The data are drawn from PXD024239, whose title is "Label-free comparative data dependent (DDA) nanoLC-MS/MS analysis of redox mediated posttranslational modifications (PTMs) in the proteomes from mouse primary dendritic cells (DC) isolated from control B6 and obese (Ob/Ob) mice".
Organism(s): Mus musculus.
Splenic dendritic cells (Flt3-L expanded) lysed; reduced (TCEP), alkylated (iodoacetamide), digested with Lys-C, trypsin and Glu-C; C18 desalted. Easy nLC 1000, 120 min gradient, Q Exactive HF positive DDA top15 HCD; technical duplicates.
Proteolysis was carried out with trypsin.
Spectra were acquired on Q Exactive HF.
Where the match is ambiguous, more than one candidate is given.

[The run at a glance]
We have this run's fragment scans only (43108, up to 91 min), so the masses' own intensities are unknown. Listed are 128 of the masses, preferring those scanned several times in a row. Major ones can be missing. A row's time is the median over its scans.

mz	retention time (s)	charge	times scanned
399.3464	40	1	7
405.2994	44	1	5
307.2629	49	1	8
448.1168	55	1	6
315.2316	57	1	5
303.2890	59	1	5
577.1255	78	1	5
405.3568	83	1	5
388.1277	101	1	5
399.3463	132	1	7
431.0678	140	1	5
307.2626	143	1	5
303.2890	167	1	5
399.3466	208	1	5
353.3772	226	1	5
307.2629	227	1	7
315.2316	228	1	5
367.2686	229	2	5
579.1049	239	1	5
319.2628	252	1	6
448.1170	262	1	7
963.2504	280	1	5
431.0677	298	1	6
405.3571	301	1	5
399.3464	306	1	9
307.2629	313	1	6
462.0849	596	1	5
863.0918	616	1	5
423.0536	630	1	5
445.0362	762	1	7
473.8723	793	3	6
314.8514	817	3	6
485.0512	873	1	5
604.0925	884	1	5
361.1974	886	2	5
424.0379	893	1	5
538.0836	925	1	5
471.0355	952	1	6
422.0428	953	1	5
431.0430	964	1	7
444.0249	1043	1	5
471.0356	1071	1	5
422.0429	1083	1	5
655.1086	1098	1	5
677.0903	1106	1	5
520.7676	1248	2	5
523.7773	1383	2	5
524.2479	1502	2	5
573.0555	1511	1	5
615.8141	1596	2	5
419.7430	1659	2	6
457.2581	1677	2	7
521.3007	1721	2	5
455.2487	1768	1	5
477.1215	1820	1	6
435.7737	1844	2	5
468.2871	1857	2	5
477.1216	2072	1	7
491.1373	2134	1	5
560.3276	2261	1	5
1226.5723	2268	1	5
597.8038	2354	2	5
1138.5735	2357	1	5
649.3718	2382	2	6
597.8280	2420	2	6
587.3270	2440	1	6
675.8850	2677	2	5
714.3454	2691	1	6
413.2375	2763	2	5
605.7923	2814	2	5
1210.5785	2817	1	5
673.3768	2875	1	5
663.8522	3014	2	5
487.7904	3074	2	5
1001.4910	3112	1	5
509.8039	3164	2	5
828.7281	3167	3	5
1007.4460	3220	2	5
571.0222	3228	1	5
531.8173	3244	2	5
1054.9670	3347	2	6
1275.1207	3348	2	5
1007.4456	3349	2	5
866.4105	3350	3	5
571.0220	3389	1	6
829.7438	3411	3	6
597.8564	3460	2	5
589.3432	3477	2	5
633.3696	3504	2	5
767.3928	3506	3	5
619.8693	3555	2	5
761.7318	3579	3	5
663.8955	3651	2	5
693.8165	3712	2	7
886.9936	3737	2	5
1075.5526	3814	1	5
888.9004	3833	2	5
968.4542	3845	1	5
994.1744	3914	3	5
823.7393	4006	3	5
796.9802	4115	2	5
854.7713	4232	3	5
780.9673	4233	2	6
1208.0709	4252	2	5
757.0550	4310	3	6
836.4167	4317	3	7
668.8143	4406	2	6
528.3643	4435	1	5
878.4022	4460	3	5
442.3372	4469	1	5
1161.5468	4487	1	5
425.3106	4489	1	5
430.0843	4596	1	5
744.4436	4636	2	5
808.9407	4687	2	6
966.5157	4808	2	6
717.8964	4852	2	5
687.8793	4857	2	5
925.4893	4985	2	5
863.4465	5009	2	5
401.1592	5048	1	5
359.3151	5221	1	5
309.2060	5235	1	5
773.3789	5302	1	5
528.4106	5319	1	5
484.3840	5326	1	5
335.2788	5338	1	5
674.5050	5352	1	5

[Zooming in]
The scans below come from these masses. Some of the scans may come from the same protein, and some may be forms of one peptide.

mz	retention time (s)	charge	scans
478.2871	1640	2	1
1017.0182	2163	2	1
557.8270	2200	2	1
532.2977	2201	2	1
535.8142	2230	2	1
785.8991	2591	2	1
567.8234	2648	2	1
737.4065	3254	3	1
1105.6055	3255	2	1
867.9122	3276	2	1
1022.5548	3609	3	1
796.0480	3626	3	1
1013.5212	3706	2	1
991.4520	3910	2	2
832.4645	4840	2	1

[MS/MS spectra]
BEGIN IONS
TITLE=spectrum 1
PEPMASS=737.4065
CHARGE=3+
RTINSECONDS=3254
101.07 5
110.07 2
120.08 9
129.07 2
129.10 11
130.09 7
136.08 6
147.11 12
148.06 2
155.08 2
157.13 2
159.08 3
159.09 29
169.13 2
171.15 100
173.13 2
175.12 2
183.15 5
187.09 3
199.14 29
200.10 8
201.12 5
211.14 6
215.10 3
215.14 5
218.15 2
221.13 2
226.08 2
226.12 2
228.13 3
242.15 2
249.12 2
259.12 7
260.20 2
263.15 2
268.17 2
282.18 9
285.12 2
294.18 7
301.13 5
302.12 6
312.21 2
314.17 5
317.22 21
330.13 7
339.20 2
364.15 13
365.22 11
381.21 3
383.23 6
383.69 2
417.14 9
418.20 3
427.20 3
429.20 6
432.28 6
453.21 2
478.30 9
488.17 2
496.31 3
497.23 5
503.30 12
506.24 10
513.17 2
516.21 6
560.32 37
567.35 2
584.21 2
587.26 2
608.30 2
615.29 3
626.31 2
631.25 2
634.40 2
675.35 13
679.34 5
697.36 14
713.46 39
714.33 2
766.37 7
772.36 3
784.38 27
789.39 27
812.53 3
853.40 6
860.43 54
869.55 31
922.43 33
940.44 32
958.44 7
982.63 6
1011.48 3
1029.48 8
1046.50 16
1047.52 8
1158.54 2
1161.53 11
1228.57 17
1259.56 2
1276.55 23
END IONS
Ranking:
- PPVSSGTASSSAQALGVPLATIAK, probability 0.99
From: Pyrin and HIN domain-containing protein 1 (Pyhin1, Q8BV49)
Assignments: 147.11 (y1) | 218.15 (y2) | 432.28 (y4) | 713.46 (y7) | 812.53 (y8) | 869.55 (y9) | 982.63 (y10) | 294.18 (b3) | 381.21 (b4) | 626.31 (b7) | 697.36 (b8) | 784.38 (b9) | 958.44 (b11) | 1029.48 (b12) | 1228.57 (b14) | 129.10 (y1-H2O) | 130.09 (y1-NH3) | 201.12 (y2-NH3) | 608.30 (b7-H2O) | 679.34 (b8-H2O) | 766.37 (b9-H2O) | 853.40 (b10-H2O) | 940.44 (b11-H2O) | 1011.48 (b12-H2O) | 242.15 (internal-ALG) | 282.18 (internal-PLA) | 383.23 (internal-PLAT) | 496.31 (internal-PLATI) | 567.35 (internal-PLATIA) | 101.07 (Q immonium)

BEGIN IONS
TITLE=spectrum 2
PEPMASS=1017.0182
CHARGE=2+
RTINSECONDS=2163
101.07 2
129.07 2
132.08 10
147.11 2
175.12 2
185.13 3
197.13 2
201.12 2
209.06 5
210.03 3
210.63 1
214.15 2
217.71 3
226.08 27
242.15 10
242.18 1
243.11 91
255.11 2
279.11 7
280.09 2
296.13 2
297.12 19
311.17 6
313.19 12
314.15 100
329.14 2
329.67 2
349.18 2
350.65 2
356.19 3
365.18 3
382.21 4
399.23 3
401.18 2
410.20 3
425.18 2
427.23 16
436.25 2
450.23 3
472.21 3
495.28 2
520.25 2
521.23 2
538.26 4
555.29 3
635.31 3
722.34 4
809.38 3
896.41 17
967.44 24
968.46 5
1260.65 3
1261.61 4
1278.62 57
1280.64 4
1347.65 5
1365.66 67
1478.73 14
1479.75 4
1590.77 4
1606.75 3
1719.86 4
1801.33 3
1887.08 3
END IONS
Ranking:
- NQAIQISPTIASSSGQTSSR, probability 0.99
From: Pyrin and HIN domain-containing protein 1 (Pyhin1, Q8BV49) (or a close relative)
Assignments: 175.12 (y1) | 349.18 (y3) | 450.23 (y4) | 635.31 (y6) | 722.34 (y7) | 809.38 (y8) | 896.41 (y9) | 967.44 (y10) | 1278.62 (y13) | 1365.66 (y14) | 1478.73 (y15) | 1719.86 (y17) | 243.11 (b2) | 314.15 (b3) | 427.23 (b4) | 555.29 (b5) | 1261.61 (y13-NH3) | 1347.65 (y14-H2O) | 226.08 (b2-NH3) | 296.13 (b3-H2O) | 297.12 (b3-NH3) | 410.20 (b4-NH3) | 538.26 (b5-NH3) | 399.23 (a4) | 185.13 (internal-AI) | 201.12 (internal-IS) | 214.15 (internal-IQ-CO) | 242.15 (internal-IQ) | 313.19 (internal-QAI) | 101.07 (Q immonium)

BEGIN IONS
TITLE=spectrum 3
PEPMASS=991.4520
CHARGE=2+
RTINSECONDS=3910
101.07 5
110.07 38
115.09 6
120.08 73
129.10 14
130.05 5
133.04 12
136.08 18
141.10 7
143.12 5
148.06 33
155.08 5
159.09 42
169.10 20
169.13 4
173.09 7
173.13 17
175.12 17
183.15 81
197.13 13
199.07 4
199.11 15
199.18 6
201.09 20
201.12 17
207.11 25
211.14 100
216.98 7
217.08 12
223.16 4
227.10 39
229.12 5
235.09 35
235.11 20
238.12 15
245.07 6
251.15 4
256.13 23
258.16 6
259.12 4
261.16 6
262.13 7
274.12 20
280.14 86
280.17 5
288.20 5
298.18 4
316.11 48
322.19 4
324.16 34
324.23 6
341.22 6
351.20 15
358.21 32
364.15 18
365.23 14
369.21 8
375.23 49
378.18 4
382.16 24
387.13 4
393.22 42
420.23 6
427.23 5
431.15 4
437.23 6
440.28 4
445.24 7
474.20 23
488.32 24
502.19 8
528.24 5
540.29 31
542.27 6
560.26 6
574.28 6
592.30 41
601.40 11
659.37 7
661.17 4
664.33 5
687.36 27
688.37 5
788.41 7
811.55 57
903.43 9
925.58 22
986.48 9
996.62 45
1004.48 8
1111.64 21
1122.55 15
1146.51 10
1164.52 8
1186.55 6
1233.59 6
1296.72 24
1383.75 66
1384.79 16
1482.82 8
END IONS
Ranking:
- AAHIFFTDTC[Carbamidomethyl]PEPLFSE, probability 0.99
From: Syntaxin-binding protein 2 (Stxbp2, Q64324)
Assignments: 148.06 (y1) | 235.09 (y2) | 382.16 (y3) | 592.30 (y5) | 280.14 (b3) | 393.22 (b4) | 540.29 (b5) | 687.36 (b6) | 788.41 (b7) | 903.43 (b8) | 1004.48 (b9) | 1164.52 (b10) | 130.05 (y1-H2O) | 217.08 (y2-H2O) | 364.15 (y3-H2O) | 262.13 (b3-H2O) | 986.48 (b9-H2O) | 1146.51 (b10-H2O) | 115.09 (a2) | 365.23 (a4) | 659.37 (a6) | 322.19 (internal-AHI) | 324.16 (internal-PEP) | 358.21 (internal-PLF) | 387.13 (internal-C[Carbamidomethyl]PE) | 445.24 (internal-PLFS) | 110.07 (H immonium) | 120.08 (F immonium) | 133.04 (C(cam) immonium)

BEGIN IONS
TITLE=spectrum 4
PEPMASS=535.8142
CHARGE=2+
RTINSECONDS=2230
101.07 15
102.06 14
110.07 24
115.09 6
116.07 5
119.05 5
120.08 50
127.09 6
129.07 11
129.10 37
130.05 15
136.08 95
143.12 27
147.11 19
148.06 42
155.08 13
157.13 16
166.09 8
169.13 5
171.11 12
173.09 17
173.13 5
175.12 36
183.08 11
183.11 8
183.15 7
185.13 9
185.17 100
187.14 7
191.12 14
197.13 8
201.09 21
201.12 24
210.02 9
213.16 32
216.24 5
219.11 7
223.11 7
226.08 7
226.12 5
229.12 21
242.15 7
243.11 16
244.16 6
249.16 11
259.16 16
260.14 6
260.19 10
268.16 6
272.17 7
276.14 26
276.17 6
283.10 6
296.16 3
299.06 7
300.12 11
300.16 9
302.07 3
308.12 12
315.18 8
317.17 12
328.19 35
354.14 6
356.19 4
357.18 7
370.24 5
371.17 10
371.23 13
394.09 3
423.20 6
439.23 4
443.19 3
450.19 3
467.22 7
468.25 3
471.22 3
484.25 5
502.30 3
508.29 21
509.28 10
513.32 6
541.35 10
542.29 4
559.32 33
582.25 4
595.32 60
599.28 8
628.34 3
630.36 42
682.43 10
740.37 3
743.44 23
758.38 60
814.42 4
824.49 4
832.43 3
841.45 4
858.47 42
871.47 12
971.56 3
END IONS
Ranking:
- VLDLAGNQLK, probability 0.99
From: Toll-like receptor 9 (Tlr9, Q9EQU3)
Assignments: 147.11 (y1) | 260.19 (y2) | 502.30 (y4) | 559.32 (y5) | 630.36 (y6) | 743.44 (y7) | 858.47 (y8) | 213.16 (b2) | 328.19 (b3) | 129.10 (y1-H2O) | 370.24 (y3-H2O) | 371.23 (y3-NH3) | 542.29 (y5-NH3) | 841.45 (y8-NH3) | 185.17 (a2) | 242.15 (internal-LAG) | 243.11 (internal-AGN) | 300.16 (internal-DLA) | 356.19 (internal-NQL) | 357.18 (internal-DLAG) | 371.17 (internal-AGNQ) | 101.07 (Q immonium)

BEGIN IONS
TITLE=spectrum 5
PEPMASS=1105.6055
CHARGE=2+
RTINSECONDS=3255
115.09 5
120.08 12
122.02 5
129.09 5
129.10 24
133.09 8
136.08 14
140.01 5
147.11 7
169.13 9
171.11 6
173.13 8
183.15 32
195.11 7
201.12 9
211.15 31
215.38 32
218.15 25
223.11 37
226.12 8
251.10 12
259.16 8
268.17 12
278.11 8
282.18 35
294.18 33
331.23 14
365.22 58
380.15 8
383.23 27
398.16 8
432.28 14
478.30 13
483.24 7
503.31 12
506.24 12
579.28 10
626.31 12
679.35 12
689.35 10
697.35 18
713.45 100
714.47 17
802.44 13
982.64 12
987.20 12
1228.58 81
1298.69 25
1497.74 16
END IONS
Same neutral mass as scan 1, in a different charge state and at about the same time. Recurring here: that scan's b7, b8, b14, y1, y2, y4, y7 and y10.
Ranking:
- PPVSSGTASSSAQALGVPLATIAK, probability 0.90
From: Pyrin and HIN domain-containing protein 1 (Pyhin1, Q8BV49)
Assignments: 147.11 (y1) | 218.15 (y2) | 331.23 (y3) | 432.28 (y4) | 503.31 (y5) | 713.45 (y7) | 982.64 (y10) | 195.11 (b2) | 294.18 (b3) | 626.31 (b7) | 697.35 (b8) | 1228.58 (b14) | 1497.74 (b17) | 129.10 (y1-H2O) | 201.12 (y2-NH3) | 679.35 (b8-H2O) | 171.11 (internal-LG) | 183.15 (internal-PL-CO) | 211.15 (internal-PL) | 282.18 (internal-PLA) | 383.23 (internal-PLAT)

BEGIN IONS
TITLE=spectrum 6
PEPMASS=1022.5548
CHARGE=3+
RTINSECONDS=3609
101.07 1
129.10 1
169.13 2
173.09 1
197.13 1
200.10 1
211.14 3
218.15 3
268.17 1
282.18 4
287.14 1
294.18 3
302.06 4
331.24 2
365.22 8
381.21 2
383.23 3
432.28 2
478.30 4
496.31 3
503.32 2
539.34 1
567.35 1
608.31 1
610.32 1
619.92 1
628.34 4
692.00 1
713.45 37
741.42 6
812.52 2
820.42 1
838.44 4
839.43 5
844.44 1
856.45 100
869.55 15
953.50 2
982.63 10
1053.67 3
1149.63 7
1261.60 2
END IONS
Against scan 1, the neutral mass is about 855.44 Da heavier. The peaks in common include scan 1's y2, y4, y7, y8, y9 and y10. Moved by the same mass: scan 1's b3 to 1149.63 (b11 here).
Ranking:
- RPSSSILDPPVSSGTASSSAQALGVPLATIAK, probability 0.90
From: Pyrin and HIN domain-containing protein 1 (Pyhin1, Q8BV49)
Assignments: 218.15 (y2) | 331.24 (y3) | 432.28 (y4) | 503.32 (y5) | 713.45 (y7) | 812.52 (y8) | 869.55 (y9) | 982.63 (y10) | 1053.67 (y11) | 628.34 (b6) | 741.42 (b7) | 856.45 (b8) | 953.50 (b9) | 1149.63 (b11) | 820.42 (b17 2+) | 129.10 (y1-H2O) | 838.44 (b8-H2O) | 839.43 (b8-NH3) | 610.32 (b12-NH3 2+) | 169.13 (internal-PV-CO) | 173.09 (internal-TA) | 197.13 (internal-PV) | 200.10 (internal-AQ) | 211.14 (internal-PL) | 282.18 (internal-PLA) | 287.14 (internal-SAQ) | 294.18 (internal-PPV) | 381.21 (internal-PPVS) | 383.23 (internal-PLAT) | 496.31 (internal-PLATI) | 567.35 (internal-PLATIA) | 101.07 (Q immonium)

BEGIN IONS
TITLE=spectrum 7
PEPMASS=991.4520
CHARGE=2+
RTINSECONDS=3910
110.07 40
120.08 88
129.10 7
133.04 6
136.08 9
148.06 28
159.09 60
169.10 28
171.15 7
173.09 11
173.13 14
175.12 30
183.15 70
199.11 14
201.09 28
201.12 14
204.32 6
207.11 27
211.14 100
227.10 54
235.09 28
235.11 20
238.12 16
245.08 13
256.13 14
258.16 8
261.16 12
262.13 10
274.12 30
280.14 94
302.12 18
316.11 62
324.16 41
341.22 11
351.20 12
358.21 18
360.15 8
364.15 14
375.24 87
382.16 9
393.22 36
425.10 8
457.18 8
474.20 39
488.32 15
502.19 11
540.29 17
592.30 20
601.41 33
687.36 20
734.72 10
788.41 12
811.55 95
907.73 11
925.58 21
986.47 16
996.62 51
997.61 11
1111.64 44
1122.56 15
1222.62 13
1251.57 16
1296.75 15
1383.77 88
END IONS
Same precursor as scan 3 and at about the same time. Recurring here: scan 3's b4, b5, b6, b7, y1, y2, y3 and y5.
Ranking:
- AAHIFFTDTC[Carbamidomethyl]PEPLFSE, probability 0.99
From: Syntaxin-binding protein 2 (Stxbp2, Q64324)
Assignments: 148.06 (y1) | 235.09 (y2) | 382.16 (y3) | 592.30 (y5) | 280.14 (b3) | 393.22 (b4) | 540.29 (b5) | 687.36 (b6) | 788.41 (b7) | 364.15 (y3-H2O) | 262.13 (b3-H2O) | 986.47 (b9-H2O) | 324.16 (internal-PEP) | 358.21 (internal-PLF) | 110.07 (H immonium) | 120.08 (F immonium) | 133.04 (C(cam) immonium)

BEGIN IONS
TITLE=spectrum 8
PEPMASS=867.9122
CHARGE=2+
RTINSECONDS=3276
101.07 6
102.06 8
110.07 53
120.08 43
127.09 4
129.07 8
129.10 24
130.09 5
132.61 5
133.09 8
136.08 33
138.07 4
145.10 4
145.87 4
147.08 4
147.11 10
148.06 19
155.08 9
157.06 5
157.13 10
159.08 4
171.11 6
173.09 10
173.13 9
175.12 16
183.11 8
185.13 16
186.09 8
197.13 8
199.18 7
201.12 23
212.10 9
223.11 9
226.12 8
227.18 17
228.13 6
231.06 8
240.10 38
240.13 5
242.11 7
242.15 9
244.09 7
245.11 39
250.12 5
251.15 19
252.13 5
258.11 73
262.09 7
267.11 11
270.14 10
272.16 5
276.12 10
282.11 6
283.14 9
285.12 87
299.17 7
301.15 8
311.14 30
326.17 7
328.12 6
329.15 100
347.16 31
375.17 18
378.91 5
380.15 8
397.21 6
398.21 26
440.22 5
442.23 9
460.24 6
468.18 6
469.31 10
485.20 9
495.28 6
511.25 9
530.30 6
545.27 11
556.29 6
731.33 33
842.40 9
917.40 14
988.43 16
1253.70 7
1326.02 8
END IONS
Ranking:
- SSTAISSIAADGEFLHE, probability 0.99
From: Nuclear pore complex protein Nup155 (Nup155, Q99P88)
Assignments: 148.06 (y1) | 285.12 (y2) | 398.21 (y3) | 545.27 (y4) | 731.33 (y6) | 917.40 (y8) | 988.43 (y9) | 276.12 (b3) | 347.16 (b4) | 460.24 (b5) | 267.11 (y2-H2O) | 157.06 (b2-H2O) | 258.11 (b3-H2O) | 329.15 (b4-H2O) | 442.23 (b5-H2O) | 147.08 (a2) | 145.10 (internal-TA-CO) | 155.08 (internal-TA-H2O) | 157.13 (internal-AI-CO) | 173.09 (internal-TA) | 173.13 (internal-IS-CO) | 183.11 (internal-IS-H2O) | 185.13 (internal-AI) | 201.12 (internal-IS) | 244.09 (internal-ADG) | 251.15 (internal-LH) | 272.16 (internal-AIS) | 102.06 (E immonium) | 110.07 (H immonium) | 120.08 (F immonium)

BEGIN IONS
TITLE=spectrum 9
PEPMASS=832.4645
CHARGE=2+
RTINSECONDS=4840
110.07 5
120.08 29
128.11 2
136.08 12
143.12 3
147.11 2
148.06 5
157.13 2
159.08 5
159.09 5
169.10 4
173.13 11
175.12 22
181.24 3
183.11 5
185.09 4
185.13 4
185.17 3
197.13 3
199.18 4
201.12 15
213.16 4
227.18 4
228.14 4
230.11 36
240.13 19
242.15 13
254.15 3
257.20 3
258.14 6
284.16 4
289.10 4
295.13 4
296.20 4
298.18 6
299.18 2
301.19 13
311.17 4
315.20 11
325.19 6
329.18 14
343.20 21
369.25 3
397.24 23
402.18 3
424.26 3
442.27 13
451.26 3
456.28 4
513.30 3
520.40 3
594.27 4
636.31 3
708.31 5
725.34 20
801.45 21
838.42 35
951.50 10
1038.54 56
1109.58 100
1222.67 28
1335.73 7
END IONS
Ranking:
- VTGALIASLINC[Carbamidomethyl]YIR, probability 0.99
From: Nuclear pore complex protein Nup155 (Nup155, Q99P88)
Assignments: 175.12 (y1) | 451.26 (y3) | 725.34 (y5) | 838.42 (y6) | 951.50 (y7) | 1038.54 (y8) | 1109.58 (y9) | 1222.67 (y10) | 1335.73 (y11) | 201.12 (b2) | 258.14 (b3) | 329.18 (b4) | 442.27 (b5) | 594.27 (y4-NH3) | 708.31 (y5-NH3) | 183.11 (b2-H2O) | 240.13 (b3-H2O) | 311.17 (b4-H2O) | 424.26 (b5-H2O) | 173.13 (a2) | 301.19 (a4) | 157.13 (internal-AL-CO) | 159.08 (internal-TG) | 185.13 (internal-AL) | 199.18 (internal-LI-CO) | 227.18 (internal-LI) | 228.14 (internal-IN) | 230.11 (internal-TGA) | 242.15 (internal-GAL) | 343.20 (internal-TGAL) | 136.08 (Y immonium)

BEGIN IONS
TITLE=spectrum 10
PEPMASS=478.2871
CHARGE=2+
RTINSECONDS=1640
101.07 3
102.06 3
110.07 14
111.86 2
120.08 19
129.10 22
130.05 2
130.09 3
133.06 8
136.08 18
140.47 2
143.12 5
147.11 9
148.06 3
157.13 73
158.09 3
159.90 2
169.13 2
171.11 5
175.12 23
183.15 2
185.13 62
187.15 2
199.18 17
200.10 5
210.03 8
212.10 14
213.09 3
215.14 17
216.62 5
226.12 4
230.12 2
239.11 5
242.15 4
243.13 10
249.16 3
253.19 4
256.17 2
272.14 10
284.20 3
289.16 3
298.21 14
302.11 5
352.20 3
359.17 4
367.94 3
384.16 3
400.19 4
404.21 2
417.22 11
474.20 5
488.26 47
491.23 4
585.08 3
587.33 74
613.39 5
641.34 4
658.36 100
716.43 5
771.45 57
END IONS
Ranking:
- ALLAVAQNR, probability 0.99
From: WD repeat-containing protein 46 (Wdr46, Q9Z0H1)
Assignments: 175.12 (y1) | 289.16 (y2) | 417.22 (y3) | 488.26 (y4) | 587.33 (y5) | 658.36 (y6) | 771.45 (y7) | 185.13 (b2) | 298.21 (b3) | 158.09 (y1-NH3) | 272.14 (y2-NH3) | 400.19 (y3-NH3) | 641.34 (y6-NH3) | 157.13 (a2) | 143.12 (internal-AV-CO) | 171.11 (internal-AV) | 200.10 (internal-AQ) | 242.15 (internal-AVA) | 284.20 (internal-LAV) | 101.07 (Q immonium)

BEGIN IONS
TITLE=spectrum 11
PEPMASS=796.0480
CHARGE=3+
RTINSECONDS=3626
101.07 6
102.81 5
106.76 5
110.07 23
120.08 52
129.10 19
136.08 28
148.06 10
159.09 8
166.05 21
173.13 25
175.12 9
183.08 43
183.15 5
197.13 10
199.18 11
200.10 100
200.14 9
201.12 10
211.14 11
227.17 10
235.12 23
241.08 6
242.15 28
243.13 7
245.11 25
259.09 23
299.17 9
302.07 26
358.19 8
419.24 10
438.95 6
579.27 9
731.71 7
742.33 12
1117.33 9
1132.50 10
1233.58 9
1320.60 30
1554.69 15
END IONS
Ranking:
- AQVFSLDAPHSTYNLYC[Carbamidomethyl]PFR, probability 0.90
From: Syntaxin-binding protein 2 (Stxbp2, Q64324)
Assignments: 175.12 (y1) | 419.24 (y3) | 579.27 (y4) | 742.33 (y5) | 1233.58 (y9) | 1320.60 (y10) | 1554.69 (y12) | 200.10 (b2) | 299.17 (b3) | 183.08 (b2-NH3) | 173.13 (internal-SL-CO) | 201.12 (internal-SL) | 235.12 (internal-PH) | 101.07 (Q immonium) | 110.07 (H immonium) | 120.08 (F immonium) | 136.08 (Y immonium)

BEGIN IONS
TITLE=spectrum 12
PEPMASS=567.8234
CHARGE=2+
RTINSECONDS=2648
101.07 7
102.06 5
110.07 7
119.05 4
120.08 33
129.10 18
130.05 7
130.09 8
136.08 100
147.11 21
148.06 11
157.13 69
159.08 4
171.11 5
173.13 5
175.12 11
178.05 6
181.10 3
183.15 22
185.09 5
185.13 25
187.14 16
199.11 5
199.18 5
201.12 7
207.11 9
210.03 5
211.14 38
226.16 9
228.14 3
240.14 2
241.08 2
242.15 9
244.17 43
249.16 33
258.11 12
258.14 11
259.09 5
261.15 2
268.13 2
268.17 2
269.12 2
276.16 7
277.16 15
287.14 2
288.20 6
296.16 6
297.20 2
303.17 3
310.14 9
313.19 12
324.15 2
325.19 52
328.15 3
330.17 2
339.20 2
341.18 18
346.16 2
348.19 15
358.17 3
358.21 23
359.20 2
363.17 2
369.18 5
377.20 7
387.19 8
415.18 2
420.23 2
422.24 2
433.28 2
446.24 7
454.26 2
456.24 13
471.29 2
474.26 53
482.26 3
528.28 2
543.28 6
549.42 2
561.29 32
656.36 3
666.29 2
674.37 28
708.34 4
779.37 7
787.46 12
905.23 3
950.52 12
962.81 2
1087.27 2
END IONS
Ranking:
- AIYLLSPTEK, probability 0.99
From: Syntaxin-binding protein 2 (Stxbp2, Q64324)
Assignments: 147.11 (y1) | 276.16 (y2) | 377.20 (y3) | 474.26 (y4) | 561.29 (y5) | 674.37 (y6) | 787.46 (y7) | 950.52 (y8) | 185.13 (b2) | 348.19 (b3) | 129.10 (y1-H2O) | 130.09 (y1-NH3) | 258.14 (y2-H2O) | 359.20 (y3-H2O) | 456.24 (y4-H2O) | 543.28 (y5-H2O) | 656.36 (y6-H2O) | 157.13 (a2) | 171.11 (internal-PT-CO) | 173.13 (internal-LS-CO) | 181.10 (internal-PT-H2O) | 185.09 (internal-SP) | 199.11 (internal-PT) | 201.12 (internal-LS) | 249.16 (internal-IY-CO) | 277.16 (internal-IY) | 310.14 (internal-PTE-H2O) | 328.15 (internal-PTE) | 415.18 (internal-SPTE) | 102.06 (E immonium) | 136.08 (Y immonium)

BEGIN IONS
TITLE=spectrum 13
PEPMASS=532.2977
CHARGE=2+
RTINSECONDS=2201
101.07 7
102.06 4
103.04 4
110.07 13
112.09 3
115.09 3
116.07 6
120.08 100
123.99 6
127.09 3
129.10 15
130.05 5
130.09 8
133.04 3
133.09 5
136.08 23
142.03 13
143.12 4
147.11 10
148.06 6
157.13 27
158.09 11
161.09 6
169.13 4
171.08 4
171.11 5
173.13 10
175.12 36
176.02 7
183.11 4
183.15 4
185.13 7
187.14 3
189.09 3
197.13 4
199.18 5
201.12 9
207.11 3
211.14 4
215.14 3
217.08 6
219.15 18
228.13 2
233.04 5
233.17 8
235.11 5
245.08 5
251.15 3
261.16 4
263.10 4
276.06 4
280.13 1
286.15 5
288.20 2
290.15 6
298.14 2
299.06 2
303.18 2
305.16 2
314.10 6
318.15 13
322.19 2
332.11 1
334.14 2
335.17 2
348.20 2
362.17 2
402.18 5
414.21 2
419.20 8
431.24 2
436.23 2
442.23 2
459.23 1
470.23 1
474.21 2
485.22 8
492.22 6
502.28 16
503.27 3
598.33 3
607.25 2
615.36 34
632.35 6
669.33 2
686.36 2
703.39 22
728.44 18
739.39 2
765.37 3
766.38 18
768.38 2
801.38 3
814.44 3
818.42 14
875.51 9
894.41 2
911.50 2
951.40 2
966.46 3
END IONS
Ranking:
- TSFLLAQQR, probability 0.99
From: Toll-like receptor 9 (Tlr9, Q9EQU3)
Assignments: 175.12 (y1) | 303.18 (y2) | 431.24 (y3) | 502.28 (y4) | 615.36 (y5) | 728.44 (y6) | 875.51 (y7) | 189.09 (b2) | 158.09 (y1-NH3) | 286.15 (y2-NH3) | 414.21 (y3-NH3) | 598.33 (y5-NH3) | 171.08 (b2-H2O) | 318.15 (b3-H2O) | 161.09 (a2) | 101.07 (Q immonium) | 112.09 (R-NH3 immonium) | 120.08 (F immonium)

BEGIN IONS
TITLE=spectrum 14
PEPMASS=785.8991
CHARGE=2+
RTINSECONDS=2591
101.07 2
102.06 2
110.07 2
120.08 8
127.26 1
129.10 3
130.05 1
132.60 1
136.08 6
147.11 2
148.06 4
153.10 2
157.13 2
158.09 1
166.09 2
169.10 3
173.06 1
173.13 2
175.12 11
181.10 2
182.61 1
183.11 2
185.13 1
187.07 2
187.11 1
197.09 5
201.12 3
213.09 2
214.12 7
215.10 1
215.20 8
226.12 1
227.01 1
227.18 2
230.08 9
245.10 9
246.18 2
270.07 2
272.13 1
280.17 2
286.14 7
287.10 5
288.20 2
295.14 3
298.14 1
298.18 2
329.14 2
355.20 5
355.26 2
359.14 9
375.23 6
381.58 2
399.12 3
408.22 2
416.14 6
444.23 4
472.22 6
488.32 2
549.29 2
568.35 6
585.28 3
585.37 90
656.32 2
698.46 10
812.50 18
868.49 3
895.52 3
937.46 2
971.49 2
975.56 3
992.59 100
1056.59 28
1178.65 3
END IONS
Ranking:
- VNDGEPM[Oxidation]NIPLSLR, probability 0.99
From: Pyrin and HIN domain-containing protein 1 (Pyhin1, Q8BV49) (or a close relative)
Assignments: 175.12 (y1) | 288.20 (y2) | 375.23 (y3) | 488.32 (y4) | 585.37 (y5) | 698.46 (y6) | 812.50 (y7) | 1056.59 (y9) | 214.12 (b2) | 329.14 (b3) | 158.09 (y1-NH3) | 568.35 (y5-NH3) | 992.59 (y9-CH4SO) | 1178.65 (y11-CH4SO) | 197.09 (b2-NH3) | 173.06 (internal-DG) | 173.13 (internal-LS-CO) | 183.11 (internal-LS-H2O) | 187.07 (internal-GE) | 201.12 (internal-LS) | 230.08 (internal-ND) | 245.10 (internal-PM[Oxidation]) | 280.17 (internal-PLS-H2O) | 287.10 (internal-NDG) | 298.18 (internal-PLS) | 359.14 (internal-PM[Oxidation]N) | 416.14 (internal-NDGE) | 472.22 (internal-PM[Oxidation]NI) | 102.06 (E immonium)

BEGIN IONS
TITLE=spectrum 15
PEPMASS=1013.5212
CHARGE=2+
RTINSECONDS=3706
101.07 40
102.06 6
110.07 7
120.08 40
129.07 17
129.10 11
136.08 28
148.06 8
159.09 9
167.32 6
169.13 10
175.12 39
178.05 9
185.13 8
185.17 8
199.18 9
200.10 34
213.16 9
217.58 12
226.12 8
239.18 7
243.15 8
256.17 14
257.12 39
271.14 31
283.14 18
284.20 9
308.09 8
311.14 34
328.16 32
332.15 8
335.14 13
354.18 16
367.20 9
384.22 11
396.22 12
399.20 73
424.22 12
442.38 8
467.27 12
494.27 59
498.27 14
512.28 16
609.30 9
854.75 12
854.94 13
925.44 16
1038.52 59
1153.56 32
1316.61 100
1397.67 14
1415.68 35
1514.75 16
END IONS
Ranking:
- GAQAAIVVYDITNTDTFAR, probability 0.90
From: Ras-related protein Rab-5C (Rab5c, P35278)
Assignments: 175.12 (y1) | 494.27 (y4) | 609.30 (y5) | 925.44 (y8) | 1038.52 (y9) | 1153.56 (y10) | 1316.61 (y11) | 1415.68 (y12) | 1514.75 (y13) | 129.07 (b2) | 257.12 (b3) | 328.16 (b4) | 399.20 (b5) | 512.28 (b6) | 1397.67 (y12-H2O) | 311.14 (b4-NH3) | 101.07 (a2) | 185.13 (internal-AI) | 200.10 (internal-AQ) | 256.17 (internal-AAI) | 271.14 (internal-AQA) | 284.20 (internal-AIV) | 384.22 (internal-QAAI) | 120.08 (F immonium) | 136.08 (Y immonium)

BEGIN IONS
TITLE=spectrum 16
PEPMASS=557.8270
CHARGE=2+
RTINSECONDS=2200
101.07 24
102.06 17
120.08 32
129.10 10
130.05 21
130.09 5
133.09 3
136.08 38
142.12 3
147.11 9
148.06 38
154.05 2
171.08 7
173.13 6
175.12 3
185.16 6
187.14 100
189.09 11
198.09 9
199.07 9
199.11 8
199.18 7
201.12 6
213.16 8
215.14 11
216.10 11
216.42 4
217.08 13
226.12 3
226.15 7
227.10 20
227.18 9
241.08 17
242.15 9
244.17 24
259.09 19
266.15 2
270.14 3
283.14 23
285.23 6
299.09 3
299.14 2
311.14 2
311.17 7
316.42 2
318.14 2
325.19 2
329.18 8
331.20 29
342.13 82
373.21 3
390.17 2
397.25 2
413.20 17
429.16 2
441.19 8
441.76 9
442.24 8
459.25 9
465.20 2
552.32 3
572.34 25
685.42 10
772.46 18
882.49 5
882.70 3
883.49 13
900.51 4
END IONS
Ranking:
- TLQSIIQSPK, probability 0.99
From: Pyrin and HIN domain-containing protein 1 (Pyhin1, Q8BV49)
Assignments: 147.11 (y1) | 244.17 (y2) | 331.20 (y3) | 459.25 (y4) | 572.34 (y5) | 685.42 (y6) | 772.46 (y7) | 900.51 (y8) | 215.14 (b2) | 129.10 (y1-H2O) | 130.09 (y1-NH3) | 226.15 (y2-H2O) | 442.24 (y4-NH3) | 882.49 (y8-H2O) | 883.49 (y8-NH3) | 441.76 (y8-H2O 2+) | 325.19 (b3-H2O) | 413.20 (b4-NH3) | 187.14 (a2) | 311.17 (internal-LQS-H2O) | 329.18 (internal-LQS) | 101.07 (Q immonium)

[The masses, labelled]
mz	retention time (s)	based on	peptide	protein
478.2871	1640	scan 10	ALLAVAQNR	Wdr46
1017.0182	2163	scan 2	NQAIQISPTIASSSGQTSSR	Pyhin1 (or a close relative)
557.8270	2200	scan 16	TLQSIIQSPK	Pyhin1
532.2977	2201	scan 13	TSFLLAQQR	Tlr9
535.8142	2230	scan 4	VLDLAGNQLK	Tlr9
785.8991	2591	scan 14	VNDGEPM[Oxidation]NIPLSLR	Pyhin1 (or a close relative)
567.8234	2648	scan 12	AIYLLSPTEK	Stxbp2
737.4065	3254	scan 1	PPVSSGTASSSAQALGVPLATIAK	Pyhin1
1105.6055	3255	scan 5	PPVSSGTASSSAQALGVPLATIAK	Pyhin1
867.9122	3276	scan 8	SSTAISSIAADGEFLHE	Nup155
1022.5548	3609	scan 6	RPSSSILDPPVSSGTASSSAQALGVPLATIAK	Pyhin1
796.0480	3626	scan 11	AQVFSLDAPHSTYNLYC[Carbamidomethyl]PFR	Stxbp2
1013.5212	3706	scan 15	GAQAAIVVYDITNTDTFAR	Rab5c
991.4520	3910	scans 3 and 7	AAHIFFTDTC[Carbamidomethyl]PEPLFSE	Stxbp2
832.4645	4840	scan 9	VTGALIASLINC[Carbamidomethyl]YIR	Nup155

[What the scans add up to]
- Scans 1, 2, 5, 6, 14 and 16: 5 peptides of Pyrin and HIN domain-containing protein 1 (Pyhin1, Q8BV49). These scans cover residues 146-165, 169-178, 182-213 and 309-322 of its 420 residues. 2 of the peptides could also come from a close relative.
- Scans 3, 7, 11 and 12: 3 peptides of Syntaxin-binding protein 2 (Stxbp2, Q64324). These scans cover residues 73-82, 101-117 and 142-161 of its 593 residues.
- Scans 4 and 13: 2 peptides of Toll-like receptor 9 (Tlr9, Q9EQU3). These scans cover residues 682-691 and 949-957 of its 1032 residues.
- Scans 8 and 9: 2 peptides of Nuclear pore complex protein Nup155 (Nup155, Q99P88). These scans cover residues 833-847 and 1127-1143 of its 1391 residues.